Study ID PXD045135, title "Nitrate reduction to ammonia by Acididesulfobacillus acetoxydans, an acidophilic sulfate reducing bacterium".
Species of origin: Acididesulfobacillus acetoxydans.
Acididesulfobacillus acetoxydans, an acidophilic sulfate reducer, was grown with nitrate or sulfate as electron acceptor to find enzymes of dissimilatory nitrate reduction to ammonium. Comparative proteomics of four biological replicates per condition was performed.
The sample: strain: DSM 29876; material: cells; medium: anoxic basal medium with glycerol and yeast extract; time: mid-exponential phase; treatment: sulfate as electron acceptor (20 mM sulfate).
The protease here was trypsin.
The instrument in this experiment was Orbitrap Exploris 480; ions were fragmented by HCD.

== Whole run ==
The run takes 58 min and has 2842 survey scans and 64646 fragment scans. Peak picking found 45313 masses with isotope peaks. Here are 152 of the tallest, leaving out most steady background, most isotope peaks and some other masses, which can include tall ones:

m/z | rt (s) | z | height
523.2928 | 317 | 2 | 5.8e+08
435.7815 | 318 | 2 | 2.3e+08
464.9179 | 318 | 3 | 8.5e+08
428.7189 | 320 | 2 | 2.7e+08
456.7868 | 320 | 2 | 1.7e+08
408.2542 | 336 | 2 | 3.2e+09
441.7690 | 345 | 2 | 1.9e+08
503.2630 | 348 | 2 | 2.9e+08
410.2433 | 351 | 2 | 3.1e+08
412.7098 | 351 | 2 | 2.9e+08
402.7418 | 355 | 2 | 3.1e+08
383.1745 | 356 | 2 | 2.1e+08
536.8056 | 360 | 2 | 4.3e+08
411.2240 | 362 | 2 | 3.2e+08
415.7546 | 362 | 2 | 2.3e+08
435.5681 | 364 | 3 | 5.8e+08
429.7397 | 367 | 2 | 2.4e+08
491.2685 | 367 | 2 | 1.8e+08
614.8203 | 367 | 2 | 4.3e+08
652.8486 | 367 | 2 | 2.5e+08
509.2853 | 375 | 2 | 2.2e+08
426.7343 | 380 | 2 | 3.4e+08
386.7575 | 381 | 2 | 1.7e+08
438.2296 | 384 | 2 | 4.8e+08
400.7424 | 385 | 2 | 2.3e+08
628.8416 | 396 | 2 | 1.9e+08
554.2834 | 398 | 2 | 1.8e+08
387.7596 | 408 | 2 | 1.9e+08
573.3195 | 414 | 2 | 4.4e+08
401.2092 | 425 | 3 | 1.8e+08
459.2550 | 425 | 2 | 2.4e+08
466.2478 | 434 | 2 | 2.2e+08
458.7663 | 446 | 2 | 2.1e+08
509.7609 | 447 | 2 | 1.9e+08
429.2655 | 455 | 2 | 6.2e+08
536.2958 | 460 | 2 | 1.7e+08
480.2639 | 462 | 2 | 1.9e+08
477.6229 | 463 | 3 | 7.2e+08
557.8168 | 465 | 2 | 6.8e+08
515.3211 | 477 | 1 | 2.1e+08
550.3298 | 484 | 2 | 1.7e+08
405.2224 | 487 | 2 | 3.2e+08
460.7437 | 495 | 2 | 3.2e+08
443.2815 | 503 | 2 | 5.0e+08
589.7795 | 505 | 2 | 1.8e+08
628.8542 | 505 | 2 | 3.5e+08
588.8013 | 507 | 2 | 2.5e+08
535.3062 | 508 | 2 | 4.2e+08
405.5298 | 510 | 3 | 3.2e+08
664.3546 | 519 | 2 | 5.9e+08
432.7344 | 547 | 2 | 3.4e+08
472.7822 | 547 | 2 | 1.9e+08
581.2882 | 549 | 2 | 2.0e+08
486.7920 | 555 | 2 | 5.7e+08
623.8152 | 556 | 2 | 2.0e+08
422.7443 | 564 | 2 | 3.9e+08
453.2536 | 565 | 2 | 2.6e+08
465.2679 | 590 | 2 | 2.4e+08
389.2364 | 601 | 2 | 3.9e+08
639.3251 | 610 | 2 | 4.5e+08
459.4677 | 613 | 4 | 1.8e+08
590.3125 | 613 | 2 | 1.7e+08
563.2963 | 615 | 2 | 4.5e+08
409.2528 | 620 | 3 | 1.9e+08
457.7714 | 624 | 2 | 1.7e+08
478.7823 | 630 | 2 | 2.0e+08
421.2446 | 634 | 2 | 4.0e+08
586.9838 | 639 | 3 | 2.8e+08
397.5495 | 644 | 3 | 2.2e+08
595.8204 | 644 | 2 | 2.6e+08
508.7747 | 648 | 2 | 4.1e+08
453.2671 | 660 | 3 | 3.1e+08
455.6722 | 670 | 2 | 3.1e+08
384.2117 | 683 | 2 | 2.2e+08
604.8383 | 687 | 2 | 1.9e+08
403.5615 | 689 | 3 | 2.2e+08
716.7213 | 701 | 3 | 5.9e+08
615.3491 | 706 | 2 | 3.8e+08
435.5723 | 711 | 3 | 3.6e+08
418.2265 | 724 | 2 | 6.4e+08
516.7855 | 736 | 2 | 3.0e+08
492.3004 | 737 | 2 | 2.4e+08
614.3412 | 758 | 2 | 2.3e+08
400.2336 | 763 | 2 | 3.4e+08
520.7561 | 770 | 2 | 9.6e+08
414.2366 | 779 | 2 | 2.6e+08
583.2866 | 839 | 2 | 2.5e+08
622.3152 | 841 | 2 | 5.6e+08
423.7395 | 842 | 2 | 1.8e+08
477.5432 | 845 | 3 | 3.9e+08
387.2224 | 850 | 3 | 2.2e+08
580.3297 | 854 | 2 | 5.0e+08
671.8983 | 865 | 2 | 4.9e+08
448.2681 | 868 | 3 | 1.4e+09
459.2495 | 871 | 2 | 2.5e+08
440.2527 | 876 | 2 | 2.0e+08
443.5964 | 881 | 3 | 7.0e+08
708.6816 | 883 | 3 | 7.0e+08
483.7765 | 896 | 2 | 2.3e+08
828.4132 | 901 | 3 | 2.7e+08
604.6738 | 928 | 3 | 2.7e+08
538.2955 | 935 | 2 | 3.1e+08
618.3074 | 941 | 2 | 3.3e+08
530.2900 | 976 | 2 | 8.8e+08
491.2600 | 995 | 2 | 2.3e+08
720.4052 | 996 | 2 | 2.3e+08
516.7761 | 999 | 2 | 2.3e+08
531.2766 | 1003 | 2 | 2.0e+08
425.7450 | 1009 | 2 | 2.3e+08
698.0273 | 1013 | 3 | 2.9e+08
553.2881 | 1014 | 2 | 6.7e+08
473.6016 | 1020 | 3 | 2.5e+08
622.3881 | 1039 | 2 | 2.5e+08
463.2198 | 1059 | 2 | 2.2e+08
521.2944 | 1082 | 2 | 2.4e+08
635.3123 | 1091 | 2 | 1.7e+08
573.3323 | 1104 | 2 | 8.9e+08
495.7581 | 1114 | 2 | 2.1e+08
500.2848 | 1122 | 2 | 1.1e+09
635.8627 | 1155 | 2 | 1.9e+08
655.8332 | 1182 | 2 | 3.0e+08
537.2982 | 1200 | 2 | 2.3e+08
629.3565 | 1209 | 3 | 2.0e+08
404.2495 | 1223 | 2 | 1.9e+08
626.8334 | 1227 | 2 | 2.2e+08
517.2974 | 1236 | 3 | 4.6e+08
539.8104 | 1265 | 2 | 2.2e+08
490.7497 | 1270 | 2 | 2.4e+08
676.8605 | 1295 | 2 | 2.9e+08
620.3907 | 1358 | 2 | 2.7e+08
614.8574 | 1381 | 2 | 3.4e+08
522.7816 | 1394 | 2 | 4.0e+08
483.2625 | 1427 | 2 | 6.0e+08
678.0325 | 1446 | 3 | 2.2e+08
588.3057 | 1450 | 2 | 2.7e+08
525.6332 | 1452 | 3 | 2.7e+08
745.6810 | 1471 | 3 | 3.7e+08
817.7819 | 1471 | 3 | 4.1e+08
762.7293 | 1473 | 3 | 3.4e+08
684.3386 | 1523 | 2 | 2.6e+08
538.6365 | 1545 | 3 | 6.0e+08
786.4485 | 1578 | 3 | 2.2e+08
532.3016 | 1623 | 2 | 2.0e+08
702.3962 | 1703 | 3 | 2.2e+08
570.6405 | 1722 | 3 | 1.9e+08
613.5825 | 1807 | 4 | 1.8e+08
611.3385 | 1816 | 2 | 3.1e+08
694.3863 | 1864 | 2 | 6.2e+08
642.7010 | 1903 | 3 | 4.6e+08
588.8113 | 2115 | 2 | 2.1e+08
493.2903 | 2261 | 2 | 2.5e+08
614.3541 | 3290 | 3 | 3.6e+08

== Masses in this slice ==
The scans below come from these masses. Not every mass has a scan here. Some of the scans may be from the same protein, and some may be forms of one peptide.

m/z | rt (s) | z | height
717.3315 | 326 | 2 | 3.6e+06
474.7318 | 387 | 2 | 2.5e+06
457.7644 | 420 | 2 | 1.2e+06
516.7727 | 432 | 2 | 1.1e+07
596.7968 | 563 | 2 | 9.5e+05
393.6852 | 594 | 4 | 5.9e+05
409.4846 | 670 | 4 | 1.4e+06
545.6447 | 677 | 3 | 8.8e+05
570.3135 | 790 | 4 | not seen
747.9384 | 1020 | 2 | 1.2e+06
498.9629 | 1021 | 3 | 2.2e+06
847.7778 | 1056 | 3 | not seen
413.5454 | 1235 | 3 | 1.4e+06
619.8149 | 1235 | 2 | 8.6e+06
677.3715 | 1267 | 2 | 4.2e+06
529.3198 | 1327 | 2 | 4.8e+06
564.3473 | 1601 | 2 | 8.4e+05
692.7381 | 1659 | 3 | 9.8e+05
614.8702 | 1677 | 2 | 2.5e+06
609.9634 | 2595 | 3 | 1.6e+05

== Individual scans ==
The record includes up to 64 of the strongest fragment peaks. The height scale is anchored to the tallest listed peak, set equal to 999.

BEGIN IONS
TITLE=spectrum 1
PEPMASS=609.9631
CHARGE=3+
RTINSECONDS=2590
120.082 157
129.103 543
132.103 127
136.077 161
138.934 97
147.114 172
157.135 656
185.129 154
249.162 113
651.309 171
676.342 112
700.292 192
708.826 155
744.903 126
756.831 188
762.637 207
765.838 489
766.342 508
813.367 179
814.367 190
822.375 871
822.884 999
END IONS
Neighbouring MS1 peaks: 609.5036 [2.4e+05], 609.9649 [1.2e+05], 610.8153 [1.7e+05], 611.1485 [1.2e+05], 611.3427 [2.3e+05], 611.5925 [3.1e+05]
Candidate sequences: no peptide assigned

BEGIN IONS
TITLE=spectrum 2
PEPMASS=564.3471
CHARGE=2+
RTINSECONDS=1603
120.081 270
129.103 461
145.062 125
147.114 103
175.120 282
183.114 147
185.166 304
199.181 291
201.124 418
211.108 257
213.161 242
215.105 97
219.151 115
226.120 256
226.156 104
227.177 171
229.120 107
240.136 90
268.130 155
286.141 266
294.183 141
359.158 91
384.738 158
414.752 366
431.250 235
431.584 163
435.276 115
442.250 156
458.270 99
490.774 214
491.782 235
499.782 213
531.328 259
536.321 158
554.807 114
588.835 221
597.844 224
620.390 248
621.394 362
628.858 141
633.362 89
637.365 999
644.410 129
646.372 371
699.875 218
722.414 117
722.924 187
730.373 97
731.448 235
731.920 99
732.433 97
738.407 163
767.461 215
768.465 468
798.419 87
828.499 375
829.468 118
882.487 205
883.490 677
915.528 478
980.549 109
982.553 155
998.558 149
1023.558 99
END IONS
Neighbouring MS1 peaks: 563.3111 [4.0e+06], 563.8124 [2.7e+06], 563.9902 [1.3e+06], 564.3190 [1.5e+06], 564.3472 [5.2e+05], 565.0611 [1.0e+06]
Candidate sequences: {"VLSPSLSGVLR": "99%"}
What each peak is:
| m/z | ion |
|---|---|
| 175.120 | y1+ |
| 531.328 | y5+ |
| 644.410 | y6+ |
| 731.448 | y7+ |
| 828.499 | y8+ |
| 414.752 | y8++ |
| 915.528 | y9+ |
| 458.270 | y9++ |
| 213.161 | b2+ |
| 185.166 | a2+ |

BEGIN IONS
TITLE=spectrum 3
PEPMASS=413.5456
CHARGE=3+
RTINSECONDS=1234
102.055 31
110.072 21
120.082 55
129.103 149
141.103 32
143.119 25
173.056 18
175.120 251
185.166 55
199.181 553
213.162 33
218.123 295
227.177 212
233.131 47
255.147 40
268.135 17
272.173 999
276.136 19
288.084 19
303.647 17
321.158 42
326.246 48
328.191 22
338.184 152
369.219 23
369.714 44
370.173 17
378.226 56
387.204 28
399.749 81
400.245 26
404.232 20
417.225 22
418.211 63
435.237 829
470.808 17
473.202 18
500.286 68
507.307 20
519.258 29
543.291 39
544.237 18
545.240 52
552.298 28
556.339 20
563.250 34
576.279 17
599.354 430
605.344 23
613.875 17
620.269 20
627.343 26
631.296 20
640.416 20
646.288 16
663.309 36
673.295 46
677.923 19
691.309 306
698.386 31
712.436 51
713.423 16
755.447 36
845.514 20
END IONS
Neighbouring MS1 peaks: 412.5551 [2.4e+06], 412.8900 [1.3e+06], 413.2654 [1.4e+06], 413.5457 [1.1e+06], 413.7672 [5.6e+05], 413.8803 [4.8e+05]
Candidate sequences: {"DGDKFAGIPYR": "99%"}
What each peak is:
| m/z | ion |
|---|---|
| 175.120 | y1+ |
| 338.184 | y2+ |
| 435.237 | y3+ |
| 218.123 | y3++ |
| 605.344 | y5+ |
| 173.056 | b2+ |
| 288.084 | b3+ |
| 563.250 | b5+ |
| 691.309 | b7+ |
| 321.158 | y2-NH3+ |
| 417.225 | y3-H2O+ |
| 418.211 | y3-NH3+ |
| 545.240 | b5-H2O+ |
| 673.295 | b7-H2O+ |
| 663.309 | a7+ |
| 276.136 | int. FAG |
| 404.232 | int. KFAG |
| 120.082 | immonium F |
Further peaks fit a co-eluting peptide: LIVIDPR, charge 2, m/z 413.27; its peaks: b2+ 227.177, y2+ 272.173, b3+ 326.246, y4+ 500.286, y5+ 599.354, y6+ 712.436

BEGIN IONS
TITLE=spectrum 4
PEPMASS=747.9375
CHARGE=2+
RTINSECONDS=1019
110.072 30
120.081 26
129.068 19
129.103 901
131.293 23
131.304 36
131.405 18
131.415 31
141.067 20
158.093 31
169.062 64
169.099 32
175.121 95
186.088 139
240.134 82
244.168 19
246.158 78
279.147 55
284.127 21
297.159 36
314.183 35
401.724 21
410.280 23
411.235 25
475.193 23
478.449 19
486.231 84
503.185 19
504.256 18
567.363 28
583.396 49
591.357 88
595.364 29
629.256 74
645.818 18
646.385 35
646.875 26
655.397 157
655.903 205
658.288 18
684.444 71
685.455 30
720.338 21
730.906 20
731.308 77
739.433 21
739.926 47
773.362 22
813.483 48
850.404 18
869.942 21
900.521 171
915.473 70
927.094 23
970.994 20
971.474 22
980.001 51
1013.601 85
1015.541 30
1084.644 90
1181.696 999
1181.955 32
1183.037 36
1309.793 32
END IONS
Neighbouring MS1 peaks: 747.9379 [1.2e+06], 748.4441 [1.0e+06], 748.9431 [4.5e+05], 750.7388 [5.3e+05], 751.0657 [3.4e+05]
Candidate sequences: {"GQKPALSETPVVIR": "99%"}
What each peak is:
| m/z | ion |
|---|---|
| 175.121 | y1+ |
| 583.396 | y5+ |
| 684.444 | y6+ |
| 813.483 | y7+ |
| 900.521 | y8+ |
| 1013.601 | y9+ |
| 1084.644 | y10+ |
| 1181.696 | y11+ |
| 591.357 | y11++ |
| 1309.793 | y12+ |
| 655.397 | y12++ |
| 186.088 | b2+ |
| 314.183 | b3+ |
| 411.235 | b4+ |
| 595.364 | b6+ |
| 646.385 | y12-H2O++ |
| 646.875 | y12-NH3++ |
| 169.062 | b2-NH3+ |
| 297.159 | b3-NH3+ |
| 158.093 | a2+ |
| 567.363 | a6+ |
| 739.433 | prec-NH3++ |
| 169.099 | int. PA |
| 410.280 | int. KPAL |
| 655.903 | y12++ M+1 |

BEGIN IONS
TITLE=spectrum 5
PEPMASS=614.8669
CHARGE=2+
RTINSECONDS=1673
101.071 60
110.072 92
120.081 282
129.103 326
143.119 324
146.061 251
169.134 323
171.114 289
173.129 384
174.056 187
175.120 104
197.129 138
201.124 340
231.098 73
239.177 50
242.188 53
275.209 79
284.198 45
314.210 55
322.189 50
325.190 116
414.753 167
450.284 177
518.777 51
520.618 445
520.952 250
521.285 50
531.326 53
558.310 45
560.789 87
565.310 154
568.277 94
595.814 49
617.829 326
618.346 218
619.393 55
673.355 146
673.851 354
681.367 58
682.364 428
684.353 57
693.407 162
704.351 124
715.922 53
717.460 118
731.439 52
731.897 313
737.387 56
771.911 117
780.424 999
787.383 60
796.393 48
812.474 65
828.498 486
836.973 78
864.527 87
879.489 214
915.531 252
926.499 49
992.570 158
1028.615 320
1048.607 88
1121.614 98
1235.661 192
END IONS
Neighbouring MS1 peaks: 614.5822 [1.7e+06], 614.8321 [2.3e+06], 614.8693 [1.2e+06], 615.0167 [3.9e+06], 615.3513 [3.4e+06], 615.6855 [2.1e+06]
Against scan 2, the neutral mass is about 101.04 Da heavier. Shared peaks include scan 2's y1+, y5+, y7+, y8+, y8++ and y9+.
Candidate sequences: {"TVLSPSLSGVLR": "99%"}
What each peak is:
| m/z | ion |
|---|---|
| 175.120 | y1+ |
| 531.326 | y5+ |
| 731.439 | y7+ |
| 828.498 | y8+ |
| 414.753 | y8++ |
| 915.531 | y9+ |
| 1028.615 | y10+ |
| 201.124 | b2+ |
| 314.210 | b3+ |
| 173.129 | a2+ |

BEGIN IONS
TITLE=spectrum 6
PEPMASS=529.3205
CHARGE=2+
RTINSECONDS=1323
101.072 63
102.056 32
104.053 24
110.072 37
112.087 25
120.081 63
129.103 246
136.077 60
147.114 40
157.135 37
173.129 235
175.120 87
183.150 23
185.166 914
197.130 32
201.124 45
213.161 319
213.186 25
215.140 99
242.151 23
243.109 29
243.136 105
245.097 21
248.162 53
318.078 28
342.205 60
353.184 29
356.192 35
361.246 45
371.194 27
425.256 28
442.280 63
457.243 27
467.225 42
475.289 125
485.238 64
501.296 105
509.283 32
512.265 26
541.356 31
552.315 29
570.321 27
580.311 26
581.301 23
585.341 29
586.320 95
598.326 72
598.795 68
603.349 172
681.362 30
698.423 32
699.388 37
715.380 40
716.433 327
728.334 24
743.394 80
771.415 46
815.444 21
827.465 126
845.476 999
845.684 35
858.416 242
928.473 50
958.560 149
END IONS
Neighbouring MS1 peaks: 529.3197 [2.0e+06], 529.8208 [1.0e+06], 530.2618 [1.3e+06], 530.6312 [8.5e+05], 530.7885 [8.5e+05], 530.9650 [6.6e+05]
Candidate sequences: {"VIEIQNLTK": "99%"}
What each peak is:
| m/z | ion |
|---|---|
| 147.114 | y1+ |
| 248.162 | y2+ |
| 361.246 | y3+ |
| 475.289 | y4+ |
| 603.349 | y5+ |
| 716.433 | y6+ |
| 845.476 | y7+ |
| 958.560 | y8+ |
| 213.161 | b2+ |
| 342.205 | b3+ |
| 129.103 | y1-H2O+ |
| 585.341 | y5-H2O+ |
| 586.320 | y5-NH3+ |
| 698.423 | y6-H2O+ |
| 827.465 | y7-H2O+ |
| 185.166 | a2+ |
| 197.130 | int. LT-H2O |
| 215.140 | int. LT |
| 242.151 | int. IQ |
| 243.109 | int. QN |
| 243.136 | int. IE |
| 353.184 | int. EIQ-H2O |
| 356.192 | int. IQN |
| 371.194 | int. EIQ |
| 457.243 | int. QNLT |
| 485.238 | int. EIQN |
| 101.072 | immonium Q |
| 102.056 | immonium E |

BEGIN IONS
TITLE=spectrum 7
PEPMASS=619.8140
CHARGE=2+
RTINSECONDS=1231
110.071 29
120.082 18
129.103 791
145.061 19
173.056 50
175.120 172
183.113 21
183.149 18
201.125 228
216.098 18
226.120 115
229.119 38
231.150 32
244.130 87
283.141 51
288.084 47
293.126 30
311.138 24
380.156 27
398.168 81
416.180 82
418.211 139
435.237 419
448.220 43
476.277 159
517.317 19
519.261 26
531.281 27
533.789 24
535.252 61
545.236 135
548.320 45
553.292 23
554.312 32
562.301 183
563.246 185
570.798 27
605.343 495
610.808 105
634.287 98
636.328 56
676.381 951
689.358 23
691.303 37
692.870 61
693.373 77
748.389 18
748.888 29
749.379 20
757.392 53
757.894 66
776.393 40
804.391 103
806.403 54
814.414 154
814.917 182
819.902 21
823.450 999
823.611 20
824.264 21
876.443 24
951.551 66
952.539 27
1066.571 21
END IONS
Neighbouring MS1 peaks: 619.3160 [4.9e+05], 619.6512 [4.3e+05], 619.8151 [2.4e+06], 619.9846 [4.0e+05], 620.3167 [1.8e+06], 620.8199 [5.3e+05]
Same neutral mass as scan 3, in a different charge state and at about the same time. Shared peaks include that scan's b2+, b3+, b5+, b7+, y1+, y3+ and y5+.
Candidate sequences: {"DGDKFAGIPYR": "99%"}
What each peak is:
| m/z | ion |
|---|---|
| 175.120 | y1+ |
| 435.237 | y3+ |
| 548.320 | y4+ |
| 605.343 | y5+ |
| 676.381 | y6+ |
| 823.450 | y7+ |
| 951.551 | y8+ |
| 476.277 | y8++ |
| 1066.571 | y9+ |
| 533.789 | y9++ |
| 562.301 | y10++ |
| 173.056 | b2+ |
| 288.084 | b3+ |
| 416.180 | b4+ |
| 563.246 | b5+ |
| 634.287 | b6+ |
| 691.303 | b7+ |
| 804.391 | b8+ |
| 418.211 | y3-NH3+ |
| 553.292 | y10-H2O++ |
| 398.168 | b4-H2O+ |
| 545.236 | b5-H2O+ |
| 145.061 | a2+ |
| 535.252 | a5+ |
| 776.393 | a8+ |
| 610.808 | prec-H2O++ |
| 244.130 | int. DK |
| 448.220 | int. GDKF |
| 120.082 | immonium F |

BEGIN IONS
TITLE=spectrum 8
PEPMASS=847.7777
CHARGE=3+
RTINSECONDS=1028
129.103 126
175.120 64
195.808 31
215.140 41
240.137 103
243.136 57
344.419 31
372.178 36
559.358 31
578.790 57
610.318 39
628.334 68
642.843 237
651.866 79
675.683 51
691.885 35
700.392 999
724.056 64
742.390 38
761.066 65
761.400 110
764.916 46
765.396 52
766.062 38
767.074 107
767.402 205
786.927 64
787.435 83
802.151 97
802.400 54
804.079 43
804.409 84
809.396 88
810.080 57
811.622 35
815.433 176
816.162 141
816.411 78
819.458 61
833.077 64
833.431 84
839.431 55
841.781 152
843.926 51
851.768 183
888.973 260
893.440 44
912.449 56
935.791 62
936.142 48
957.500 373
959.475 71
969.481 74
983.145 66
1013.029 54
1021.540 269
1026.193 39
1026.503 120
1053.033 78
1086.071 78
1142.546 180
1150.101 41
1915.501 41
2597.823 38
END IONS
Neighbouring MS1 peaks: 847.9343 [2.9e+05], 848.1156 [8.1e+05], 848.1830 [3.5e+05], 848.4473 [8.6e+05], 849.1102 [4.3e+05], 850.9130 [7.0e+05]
Candidate sequences: {"LEEKQHFTEPPPRYTEATLVR": "99%"}
What each peak is:
| m/z | ion |
|---|---|
| 175.120 | y1+ |
| 559.358 | y5+ |
| 651.866 | y11++ |
| 700.392 | y12++ |
| 764.916 | y13++ |
| 815.433 | y14++ |
| 888.973 | y15++ |
| 957.500 | y16++ |
| 1021.540 | y17++ |
| 724.056 | y18+++ |
| 1150.101 | y19++ |
| 767.074 | y19+++ |
| 810.080 | y20+++ |
| 243.136 | b2+ |
| 372.178 | b3+ |
| 628.334 | b5+ |
| 765.396 | b6+ |
| 1142.546 | b9+ |
| 691.885 | y12-NH3++ |
| 1013.029 | y17-NH3++ |
| 610.318 | b5-H2O+ |
| 215.140 | a2+ |
| 841.781 | prec-H2O+++ |
| 767.402 | y19+++ M+1 |

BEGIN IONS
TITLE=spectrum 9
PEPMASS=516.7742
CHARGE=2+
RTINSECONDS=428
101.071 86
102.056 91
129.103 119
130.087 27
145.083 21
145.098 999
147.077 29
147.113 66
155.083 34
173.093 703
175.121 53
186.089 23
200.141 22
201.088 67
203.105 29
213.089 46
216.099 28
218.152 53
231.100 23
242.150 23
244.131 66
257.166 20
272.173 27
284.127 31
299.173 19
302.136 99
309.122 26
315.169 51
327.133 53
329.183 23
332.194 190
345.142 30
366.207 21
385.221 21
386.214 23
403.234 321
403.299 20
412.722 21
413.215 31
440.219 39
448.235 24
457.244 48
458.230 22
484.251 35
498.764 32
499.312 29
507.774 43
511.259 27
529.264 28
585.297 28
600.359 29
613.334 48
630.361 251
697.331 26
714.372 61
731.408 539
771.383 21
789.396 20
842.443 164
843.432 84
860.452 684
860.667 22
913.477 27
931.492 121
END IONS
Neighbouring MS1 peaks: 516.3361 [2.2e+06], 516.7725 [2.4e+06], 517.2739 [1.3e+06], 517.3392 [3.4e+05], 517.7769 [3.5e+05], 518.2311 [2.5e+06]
Candidate sequences: {"TAETNLANAK": "99%"}
What each peak is:
| m/z | ion |
|---|---|
| 147.113 | y1+ |
| 218.152 | y2+ |
| 332.194 | y3+ |
| 403.234 | y4+ |
| 630.361 | y6+ |
| 731.408 | y7+ |
| 366.207 | y7++ |
| 860.452 | y8+ |
| 931.492 | y9+ |
| 173.093 | b2+ |
| 302.136 | b3+ |
| 129.103 | y1-H2O+ |
| 130.087 | y1-NH3+ |
| 200.141 | y2-H2O+ |
| 315.169 | y3-NH3+ |
| 385.221 | y4-H2O+ |
| 613.334 | y6-NH3+ |
| 842.443 | y8-H2O+ |
| 843.432 | y8-NH3+ |
| 913.477 | y9-H2O+ |
| 457.244 | y9-H2O++ |
| 155.083 | b2-H2O+ |
| 284.127 | b3-H2O+ |
| 145.098 | a2+ |
| 186.089 | int. AN |
| 201.088 | int. AE |
| 203.105 | int. ET-CO |
| 213.089 | int. ET-H2O |
| 216.099 | int. TN |
| 231.100 | int. ET |
| 299.173 | int. NLA |
| 327.133 | int. ETN-H2O |
| 329.183 | int. TNL |
| 345.142 | int. ETN |
| 413.215 | int. NLAN |
| 458.230 | int. ETNL |
| 102.056 | immonium E |

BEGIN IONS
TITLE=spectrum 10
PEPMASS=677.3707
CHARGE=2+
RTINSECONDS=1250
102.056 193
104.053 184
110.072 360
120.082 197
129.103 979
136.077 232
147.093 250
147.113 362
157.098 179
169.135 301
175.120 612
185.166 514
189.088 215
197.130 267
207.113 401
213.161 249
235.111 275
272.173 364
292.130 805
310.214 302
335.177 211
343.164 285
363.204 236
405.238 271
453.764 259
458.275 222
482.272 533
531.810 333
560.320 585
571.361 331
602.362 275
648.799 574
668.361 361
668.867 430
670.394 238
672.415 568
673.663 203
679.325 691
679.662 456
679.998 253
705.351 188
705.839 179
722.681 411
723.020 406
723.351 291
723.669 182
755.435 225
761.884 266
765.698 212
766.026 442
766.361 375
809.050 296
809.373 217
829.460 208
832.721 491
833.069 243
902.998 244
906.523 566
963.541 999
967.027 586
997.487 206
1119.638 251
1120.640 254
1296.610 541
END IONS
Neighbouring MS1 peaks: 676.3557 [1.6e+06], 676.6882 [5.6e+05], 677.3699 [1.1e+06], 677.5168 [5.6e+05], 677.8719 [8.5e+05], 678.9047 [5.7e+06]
Candidate sequences: {"SFGVGPHTLSVPR": "99%"}
What each peak is:
| m/z | ion |
|---|---|
| 175.120 | y1+ |
| 272.173 | y2+ |
| 458.275 | y4+ |
| 571.361 | y5+ |
| 672.415 | y6+ |
| 405.238 | y7++ |
| 906.523 | y8+ |
| 453.764 | y8++ |
| 963.541 | y9+ |
| 482.272 | y9++ |
| 531.810 | y10++ |
| 1119.638 | y11+ |
| 560.320 | y11++ |
| 235.111 | b2+ |
| 292.130 | b3+ |
| 207.113 | a2+ |
| 668.361 | prec-H2O++ |
| 668.867 | prec-NH3++ |
| 110.072 | immonium H |
| 120.082 | immonium F |
| 1120.640 | y11+ M+1 |

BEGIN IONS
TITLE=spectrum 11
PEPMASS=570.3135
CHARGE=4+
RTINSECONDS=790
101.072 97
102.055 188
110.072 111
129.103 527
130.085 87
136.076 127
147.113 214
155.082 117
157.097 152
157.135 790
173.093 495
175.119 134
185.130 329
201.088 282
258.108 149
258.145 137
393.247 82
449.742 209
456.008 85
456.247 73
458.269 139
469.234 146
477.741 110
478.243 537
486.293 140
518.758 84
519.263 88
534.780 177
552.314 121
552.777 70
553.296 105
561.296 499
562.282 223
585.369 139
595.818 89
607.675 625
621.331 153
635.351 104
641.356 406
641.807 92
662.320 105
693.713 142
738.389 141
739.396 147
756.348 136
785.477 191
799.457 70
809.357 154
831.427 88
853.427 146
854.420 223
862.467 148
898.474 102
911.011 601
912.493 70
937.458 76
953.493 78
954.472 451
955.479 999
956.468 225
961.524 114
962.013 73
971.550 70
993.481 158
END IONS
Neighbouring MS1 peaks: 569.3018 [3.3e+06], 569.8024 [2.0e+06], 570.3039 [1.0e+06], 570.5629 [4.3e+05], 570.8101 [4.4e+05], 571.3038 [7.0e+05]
Candidate sequences: {"AEGVTPGVRPAGSGAGESLVKGGPK": "90%"}
What each peak is:
| m/z | ion |
|---|---|
| 147.113 | y1+ |
| 585.369 | y6+ |
| 785.477 | y8+ |
| 393.247 | y8++ |
| 971.550 | y10+ |
| 862.467 | y19++ |
| 911.011 | y20++ |
| 607.675 | y20+++ |
| 961.524 | y21++ |
| 641.356 | y21+++ |
| 201.088 | b2+ |
| 258.108 | b3+ |
| 129.103 | y1-H2O+ |
| 130.085 | y1-NH3+ |
| 173.093 | a2+ |
| 258.145 | int. GVT |
| 102.055 | immonium E |

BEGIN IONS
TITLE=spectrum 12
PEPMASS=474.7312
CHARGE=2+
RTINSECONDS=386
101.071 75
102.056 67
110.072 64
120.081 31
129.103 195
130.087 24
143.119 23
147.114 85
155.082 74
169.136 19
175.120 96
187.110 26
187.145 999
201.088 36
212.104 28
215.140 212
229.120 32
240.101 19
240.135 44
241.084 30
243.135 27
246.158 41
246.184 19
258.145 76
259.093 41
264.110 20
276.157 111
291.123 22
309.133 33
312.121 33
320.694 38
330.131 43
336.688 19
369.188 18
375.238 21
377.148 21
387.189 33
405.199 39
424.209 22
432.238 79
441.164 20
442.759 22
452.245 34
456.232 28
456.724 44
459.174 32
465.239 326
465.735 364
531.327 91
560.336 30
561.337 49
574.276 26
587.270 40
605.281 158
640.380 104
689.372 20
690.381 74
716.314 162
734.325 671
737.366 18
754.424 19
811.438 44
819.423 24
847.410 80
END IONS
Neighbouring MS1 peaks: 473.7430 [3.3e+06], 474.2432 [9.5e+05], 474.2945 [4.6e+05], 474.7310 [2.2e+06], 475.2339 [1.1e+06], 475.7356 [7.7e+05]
Candidate sequences: {"TLEEAEEK": "99%"}
What each peak is:
| m/z | ion |
|---|---|
| 147.114 | y1+ |
| 276.157 | y2+ |
| 405.199 | y3+ |
| 605.281 | y5+ |
| 734.325 | y6+ |
| 847.410 | y7+ |
| 424.209 | y7++ |
| 215.140 | b2+ |
| 129.103 | y1-H2O+ |
| 130.087 | y1-NH3+ |
| 258.145 | y2-H2O+ |
| 387.189 | y3-H2O+ |
| 587.270 | y5-H2O+ |
| 716.314 | y6-H2O+ |
| 187.145 | a2+ |
| 201.088 | int. EA |
| 241.084 | int. EE-H2O |
| 243.135 | int. LE |
| 259.093 | int. EE |
| 312.121 | int. EEA-H2O |
| 330.131 | int. EEA |
| 459.174 | int. EEAE |
| 102.056 | immonium E |

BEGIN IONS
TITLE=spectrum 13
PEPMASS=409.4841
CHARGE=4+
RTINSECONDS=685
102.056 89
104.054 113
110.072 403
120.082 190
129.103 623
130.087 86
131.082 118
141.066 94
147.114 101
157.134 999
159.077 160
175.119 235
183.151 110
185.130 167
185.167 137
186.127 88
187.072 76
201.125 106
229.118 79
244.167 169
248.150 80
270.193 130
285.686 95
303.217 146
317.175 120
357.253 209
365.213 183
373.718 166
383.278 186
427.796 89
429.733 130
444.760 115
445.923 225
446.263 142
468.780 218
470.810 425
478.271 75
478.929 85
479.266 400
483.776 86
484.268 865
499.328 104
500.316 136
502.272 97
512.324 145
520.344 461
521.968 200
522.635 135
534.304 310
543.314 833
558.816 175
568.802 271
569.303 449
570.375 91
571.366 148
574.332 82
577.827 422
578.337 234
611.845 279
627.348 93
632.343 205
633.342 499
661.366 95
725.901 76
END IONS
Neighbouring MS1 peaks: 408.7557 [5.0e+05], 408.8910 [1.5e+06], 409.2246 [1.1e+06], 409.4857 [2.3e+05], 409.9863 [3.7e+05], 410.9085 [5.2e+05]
Candidate sequences: {"AIDLHKVEAQQARR": "99%"}
What each peak is:
| m/z | ion |
|---|---|
| 175.119 | y1+ |
| 365.213 | y6++ |
| 429.733 | y7++ |
| 479.266 | y8++ |
| 543.314 | y9++ |
| 611.845 | y10++ |
| 445.923 | y11+++ |
| 725.901 | y12++ |
| 484.268 | y12+++ |
| 521.968 | y13+++ |
| 185.130 | b2+ |
| 534.304 | y9-H2O++ |
| 661.366 | b6-NH3+ |
| 157.134 | a2+ |
| 102.056 | immonium E |
| 110.072 | immonium H |

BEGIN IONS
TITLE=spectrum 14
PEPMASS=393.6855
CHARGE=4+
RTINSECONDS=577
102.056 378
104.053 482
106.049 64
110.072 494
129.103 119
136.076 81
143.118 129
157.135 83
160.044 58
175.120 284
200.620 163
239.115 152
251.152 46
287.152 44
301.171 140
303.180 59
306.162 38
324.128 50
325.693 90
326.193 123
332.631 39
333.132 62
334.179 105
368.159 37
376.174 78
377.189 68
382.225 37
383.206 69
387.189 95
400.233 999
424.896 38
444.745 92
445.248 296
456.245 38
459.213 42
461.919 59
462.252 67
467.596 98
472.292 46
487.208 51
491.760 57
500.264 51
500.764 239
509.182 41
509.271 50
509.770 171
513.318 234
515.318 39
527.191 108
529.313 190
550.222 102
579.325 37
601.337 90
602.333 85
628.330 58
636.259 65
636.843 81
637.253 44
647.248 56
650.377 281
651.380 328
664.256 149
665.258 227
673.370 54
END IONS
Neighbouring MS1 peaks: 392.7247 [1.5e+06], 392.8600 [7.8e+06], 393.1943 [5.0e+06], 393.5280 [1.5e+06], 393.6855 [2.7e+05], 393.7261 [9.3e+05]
Candidate sequences: {"RDYDYHTTAHHR": "90%"}
What each peak is:
| m/z | ion |
|---|---|
| 175.120 | y1+ |
| 287.152 | y7+++ |
| 550.222 | b4+ |
| 110.072 | immonium H |
| 136.076 | immonium Y |

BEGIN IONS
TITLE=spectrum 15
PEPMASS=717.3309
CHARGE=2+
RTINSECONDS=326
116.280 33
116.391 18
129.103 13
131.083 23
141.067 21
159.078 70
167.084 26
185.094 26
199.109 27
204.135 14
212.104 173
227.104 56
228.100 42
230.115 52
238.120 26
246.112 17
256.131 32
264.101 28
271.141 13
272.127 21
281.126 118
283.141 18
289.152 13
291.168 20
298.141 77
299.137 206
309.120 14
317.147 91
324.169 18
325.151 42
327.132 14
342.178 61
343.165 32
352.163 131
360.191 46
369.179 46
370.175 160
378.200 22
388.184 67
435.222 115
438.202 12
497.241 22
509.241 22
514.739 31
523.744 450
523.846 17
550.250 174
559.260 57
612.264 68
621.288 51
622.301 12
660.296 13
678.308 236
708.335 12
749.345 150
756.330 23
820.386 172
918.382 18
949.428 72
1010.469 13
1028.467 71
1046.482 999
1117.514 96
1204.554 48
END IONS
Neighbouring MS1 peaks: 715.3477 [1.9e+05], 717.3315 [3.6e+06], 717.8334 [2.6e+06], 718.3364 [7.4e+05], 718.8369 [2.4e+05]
Candidate sequences: {"ASASAPEAAGAN(deam)GSSGK": "99%"}
What each peak is:
| m/z | ion |
|---|---|
| 204.135 | y2+ |
| 291.168 | y3+ |
| 378.200 | y4+ |
| 435.222 | y5+ |
| 550.250 | y6+ |
| 621.288 | y7+ |
| 678.308 | y8+ |
| 749.345 | y9+ |
| 820.386 | y10+ |
| 949.428 | y11+ |
| 1046.482 | y12+ |
| 523.744 | y12++ |
| 1117.514 | y13+ |
| 559.260 | y13++ |
| 1204.554 | y14+ |
| 159.078 | b2+ |
| 230.115 | b3+ |
| 317.147 | b4+ |
| 388.184 | b5+ |
| 129.103 | y1-H2O+ |
| 360.191 | y4-H2O+ |
| 660.296 | y8-H2O+ |
| 1028.467 | y12-H2O+ |
| 514.739 | y12-H2O++ |
| 141.067 | b2-H2O+ |
| 212.104 | b3-H2O+ |
| 299.137 | b4-H2O+ |
| 370.175 | b5-H2O+ |
| 131.083 | a2+ |
| 289.152 | a4+ |
| 199.109 | int. PE-CO |
| 227.104 | int. PE |
| 228.100 | int. SAS-H2O |
| 238.120 | int. SAP-H2O |
| 246.112 | int. SAS |
| 256.131 | int. SAP |
| 271.141 | int. AAGA |
| 272.127 | int. EAA |
| 298.141 | int. APE |
| 369.179 | int. APEA |
| 497.241 | int. PEAAGA |

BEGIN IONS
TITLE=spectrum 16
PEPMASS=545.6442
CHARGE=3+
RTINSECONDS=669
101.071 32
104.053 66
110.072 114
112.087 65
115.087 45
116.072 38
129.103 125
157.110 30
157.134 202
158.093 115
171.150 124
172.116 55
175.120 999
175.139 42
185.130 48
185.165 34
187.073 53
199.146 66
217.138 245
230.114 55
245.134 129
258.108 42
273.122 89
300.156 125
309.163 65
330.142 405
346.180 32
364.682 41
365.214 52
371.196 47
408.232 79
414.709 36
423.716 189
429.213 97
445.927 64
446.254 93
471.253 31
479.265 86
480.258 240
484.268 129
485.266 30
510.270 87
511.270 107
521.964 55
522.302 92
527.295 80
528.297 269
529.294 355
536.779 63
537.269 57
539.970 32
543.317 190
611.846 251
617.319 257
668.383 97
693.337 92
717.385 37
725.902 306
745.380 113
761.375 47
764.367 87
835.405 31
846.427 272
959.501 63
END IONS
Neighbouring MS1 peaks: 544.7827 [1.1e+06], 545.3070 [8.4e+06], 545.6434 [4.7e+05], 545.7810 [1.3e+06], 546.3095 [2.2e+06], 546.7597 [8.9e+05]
Same neutral mass as scan 13, at another charge and at about the same time. Recurring here: scan 13's y6++, y8++, y9++, y10++, y11+++, y12++, y12+++ and y13+++.
Candidate sequences: {"AIDLHKVEAQQARR": "99%"}
What each peak is:
| m/z | ion |
|---|---|
| 175.120 | y1+ |
| 365.214 | y6++ |
| 479.265 | y8++ |
| 543.317 | y9++ |
| 611.846 | y10++ |
| 668.383 | y11++ |
| 445.927 | y11+++ |
| 725.902 | y12++ |
| 484.268 | y12+++ |
| 521.964 | y13+++ |
| 185.130 | b2+ |
| 300.156 | b3+ |
| 157.110 | y1-H2O+ |
| 158.093 | y1-NH3+ |
| 717.385 | y12-NH3++ |
| 157.134 | a2+ |
| 539.970 | prec-NH3+++ |
| 101.071 | immonium Q |
| 110.072 | immonium H |
| 112.087 | immonium R-NH3 |
| 522.302 | y13+++ M+1 |

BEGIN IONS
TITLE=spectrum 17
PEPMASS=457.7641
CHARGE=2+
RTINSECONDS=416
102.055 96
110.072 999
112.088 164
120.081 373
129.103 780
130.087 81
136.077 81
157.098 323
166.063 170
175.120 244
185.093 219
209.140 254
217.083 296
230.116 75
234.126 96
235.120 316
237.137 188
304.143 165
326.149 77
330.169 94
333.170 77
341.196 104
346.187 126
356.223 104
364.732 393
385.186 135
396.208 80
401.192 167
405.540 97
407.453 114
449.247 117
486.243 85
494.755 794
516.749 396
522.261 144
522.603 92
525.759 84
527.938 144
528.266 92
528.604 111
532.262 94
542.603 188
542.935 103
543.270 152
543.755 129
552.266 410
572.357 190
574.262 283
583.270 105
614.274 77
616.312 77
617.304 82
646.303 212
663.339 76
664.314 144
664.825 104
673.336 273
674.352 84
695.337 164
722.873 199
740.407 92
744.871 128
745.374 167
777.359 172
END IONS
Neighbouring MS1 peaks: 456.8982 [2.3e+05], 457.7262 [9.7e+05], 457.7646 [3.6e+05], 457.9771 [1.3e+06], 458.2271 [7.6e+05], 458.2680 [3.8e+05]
Candidate sequences: {"ADRILGNR": "90%"}
What each peak is:
| m/z | ion |
|---|---|
| 175.120 | y1+ |
| 346.187 | y3+ |
| 572.357 | y5+ |
| 364.732 | y6++ |
| 740.407 | b7+ |
| 356.223 | y6-NH3++ |
| 326.149 | b3-NH3+ |
| 112.088 | immonium R-NH3 |

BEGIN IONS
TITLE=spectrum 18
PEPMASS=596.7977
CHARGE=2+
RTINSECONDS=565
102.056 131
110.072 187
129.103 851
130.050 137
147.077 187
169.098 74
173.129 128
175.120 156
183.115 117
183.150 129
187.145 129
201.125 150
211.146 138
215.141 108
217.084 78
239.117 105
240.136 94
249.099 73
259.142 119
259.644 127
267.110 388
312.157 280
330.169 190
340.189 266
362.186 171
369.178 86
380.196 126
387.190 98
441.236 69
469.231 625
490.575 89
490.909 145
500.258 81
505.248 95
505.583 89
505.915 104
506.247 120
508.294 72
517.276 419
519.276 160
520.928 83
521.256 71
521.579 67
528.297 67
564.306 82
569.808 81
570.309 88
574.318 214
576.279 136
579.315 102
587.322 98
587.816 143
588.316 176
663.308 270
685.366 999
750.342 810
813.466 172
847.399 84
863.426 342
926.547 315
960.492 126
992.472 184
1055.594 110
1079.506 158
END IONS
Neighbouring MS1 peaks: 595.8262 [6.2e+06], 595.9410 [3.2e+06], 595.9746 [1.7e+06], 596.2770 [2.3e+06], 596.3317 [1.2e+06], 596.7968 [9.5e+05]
Candidate sequences: {"LSELSSGTNER": "99%"}
What each peak is:
| m/z | ion |
|---|---|
| 175.120 | y1+ |
| 576.279 | y5+ |
| 663.308 | y6+ |
| 750.342 | y7+ |
| 863.426 | y8+ |
| 992.472 | y9+ |
| 1079.506 | y10+ |
| 201.125 | b2+ |
| 330.169 | b3+ |
| 183.115 | b2-H2O+ |
| 312.157 | b3-H2O+ |
| 173.129 | a2+ |
| 102.056 | immonium E |

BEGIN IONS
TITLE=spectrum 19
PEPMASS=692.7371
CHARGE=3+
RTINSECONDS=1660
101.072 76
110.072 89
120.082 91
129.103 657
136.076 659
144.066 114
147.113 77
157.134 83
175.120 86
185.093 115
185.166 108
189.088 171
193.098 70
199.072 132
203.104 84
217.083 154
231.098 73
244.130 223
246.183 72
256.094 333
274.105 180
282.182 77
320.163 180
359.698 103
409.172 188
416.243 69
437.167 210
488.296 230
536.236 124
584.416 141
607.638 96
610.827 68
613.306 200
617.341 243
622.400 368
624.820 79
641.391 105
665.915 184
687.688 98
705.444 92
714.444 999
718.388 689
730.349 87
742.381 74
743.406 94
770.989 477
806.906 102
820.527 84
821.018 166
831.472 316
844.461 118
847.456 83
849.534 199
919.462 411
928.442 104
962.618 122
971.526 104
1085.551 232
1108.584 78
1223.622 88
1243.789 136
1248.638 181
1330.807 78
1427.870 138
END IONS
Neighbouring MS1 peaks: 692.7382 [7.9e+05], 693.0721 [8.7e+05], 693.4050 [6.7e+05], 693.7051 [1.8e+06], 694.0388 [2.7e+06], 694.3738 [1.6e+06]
Candidate sequences: {"DTGYVLPSPALLHQPIKVK": "99%"}
What each peak is:
| m/z | ion |
|---|---|
| 147.113 | y1+ |
| 246.183 | y2+ |
| 584.416 | y5+ |
| 849.534 | y7+ |
| 962.618 | y8+ |
| 1243.789 | y11+ |
| 622.400 | y11++ |
| 665.915 | y12++ |
| 1427.870 | y13+ |
| 714.444 | y13++ |
| 770.989 | y14++ |
| 820.527 | y15++ |
| 217.083 | b2+ |
| 274.105 | b3+ |
| 437.167 | b4+ |
| 536.236 | b5+ |
| 129.103 | y1-H2O+ |
| 705.444 | y13-H2O++ |
| 199.072 | b2-H2O+ |
| 256.094 | b3-H2O+ |
| 189.088 | a2+ |
| 409.172 | a4+ |
| 185.093 | int. PS |
| 282.182 | int. PAL |
| 320.163 | int. GYV |
| 101.072 | immonium Q |
| 110.072 | immonium H |
| 136.076 | immonium Y |
Further peaks fit a co-eluting peptide: KLPQEFIDNYLTEGGARK, charge 3, m/z 693.71; its peaks: y5+ 488.296, y6+ 617.341, y7+ 718.388, b6+ 743.406, y8+ 831.472, b8+ 971.526, y10+ 1108.584, b10+ 1248.638

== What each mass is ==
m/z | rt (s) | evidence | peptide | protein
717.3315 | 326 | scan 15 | ASASAPEAAGAN(deam)GSSGK | Efflux transporter, RND family, MFP subunit (A0A8S0W1N3)
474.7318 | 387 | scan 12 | TLEEAEEK | topA
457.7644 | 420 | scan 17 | ADRILGNR | DNA repair protein RadA (A0A8S0WLK2)
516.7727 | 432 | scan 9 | TAETNLANAK | Efflux transporter, RND family, MFP subunit (A0A8S0W1N3)
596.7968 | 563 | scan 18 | LSELSSGTNER | DNA repair protein RadA (A0A8S0WLK2)
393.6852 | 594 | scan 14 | RDYDYHTTAHHR | 2-iminoacetate synthase (A0A8S0WLT5)
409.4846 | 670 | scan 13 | AIDLHKVEAQQARR | topA
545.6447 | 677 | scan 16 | AIDLHKVEAQQARR | topA
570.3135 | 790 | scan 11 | AEGVTPGVRPAGSGAGESLVKGGPK | Flavin reductase like domain protein (A0A8S0WQR3)
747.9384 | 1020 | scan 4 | GQKPALSETPVVIR | 4TM region of DNA translocase FtsK/SpoIIIE (A0A8S0XZI9)
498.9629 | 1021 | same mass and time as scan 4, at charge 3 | GQKPALSETPVVIR | 4TM region of DNA translocase FtsK/SpoIIIE (A0A8S0XZI9)
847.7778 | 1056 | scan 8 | LEEKQHFTEPPPRYTEATLVR | topA
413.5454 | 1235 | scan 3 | DGDKFAGIPYR | Flavin reductase like domain protein (A0A8S0WQR3)
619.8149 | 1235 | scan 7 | DGDKFAGIPYR | Flavin reductase like domain protein (A0A8S0WQR3)
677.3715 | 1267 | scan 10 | SFGVGPHTLSVPR | 2-iminoacetate synthase (A0A8S0WLT5)
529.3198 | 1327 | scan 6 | VIEIQNLTK | ABC transporter (A0A8S0W6Y9)
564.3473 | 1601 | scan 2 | VLSPSLSGVLR | Efflux transporter, RND family, MFP subunit (A0A8S0W1N3)
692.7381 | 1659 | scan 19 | DTGYVLPSPALLHQPIKVK | 4TM region of DNA translocase FtsK/SpoIIIE (A0A8S0XZI9)
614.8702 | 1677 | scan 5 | TVLSPSLSGVLR | Efflux transporter, RND family, MFP subunit (A0A8S0W1N3)
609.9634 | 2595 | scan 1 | unknown | -

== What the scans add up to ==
- Scans 2, 5, 9 and 15: 4 peptides of Efflux transporter, RND family, MFP subunit (DEACI_0234, A0A8S0W1N3). These scans cover residues 103-114, 176-185 and 625-641 of its 641 residues.
- Scans 3, 7 and 11: 2 peptides of Flavin reductase like domain protein (DEACI_0787, A0A8S0WQR3). These scans cover residues 63-87 and 169-179 of its 236 residues.
- Scans 4 and 19: 2 peptides of 4TM region of DNA translocase FtsK/SpoIIIE (DEACI_0382, A0A8S0XZI9). These scans cover residues 234-247 and 313-331 of its 802 residues.
- Scans 8, 12, 13 and 16: 3 peptides of DNA topoisomerase 1 (topA, A0A8S0X0G0). These scans cover residues 127-140, 450-470 and 560-567 of its 700 residues.
- Scans 10 and 14: 2 peptides of 2-iminoacetate synthase (DEACI_0836, A0A8S0WLT5). These scans cover residues 257-268 and 305-317 of its 513 residues.
- Scans 17 and 18: 2 peptides of DNA repair protein RadA (DEACI_0693, A0A8S0WLK2). These scans cover residues 176-186 and 252-259 of its 578 residues.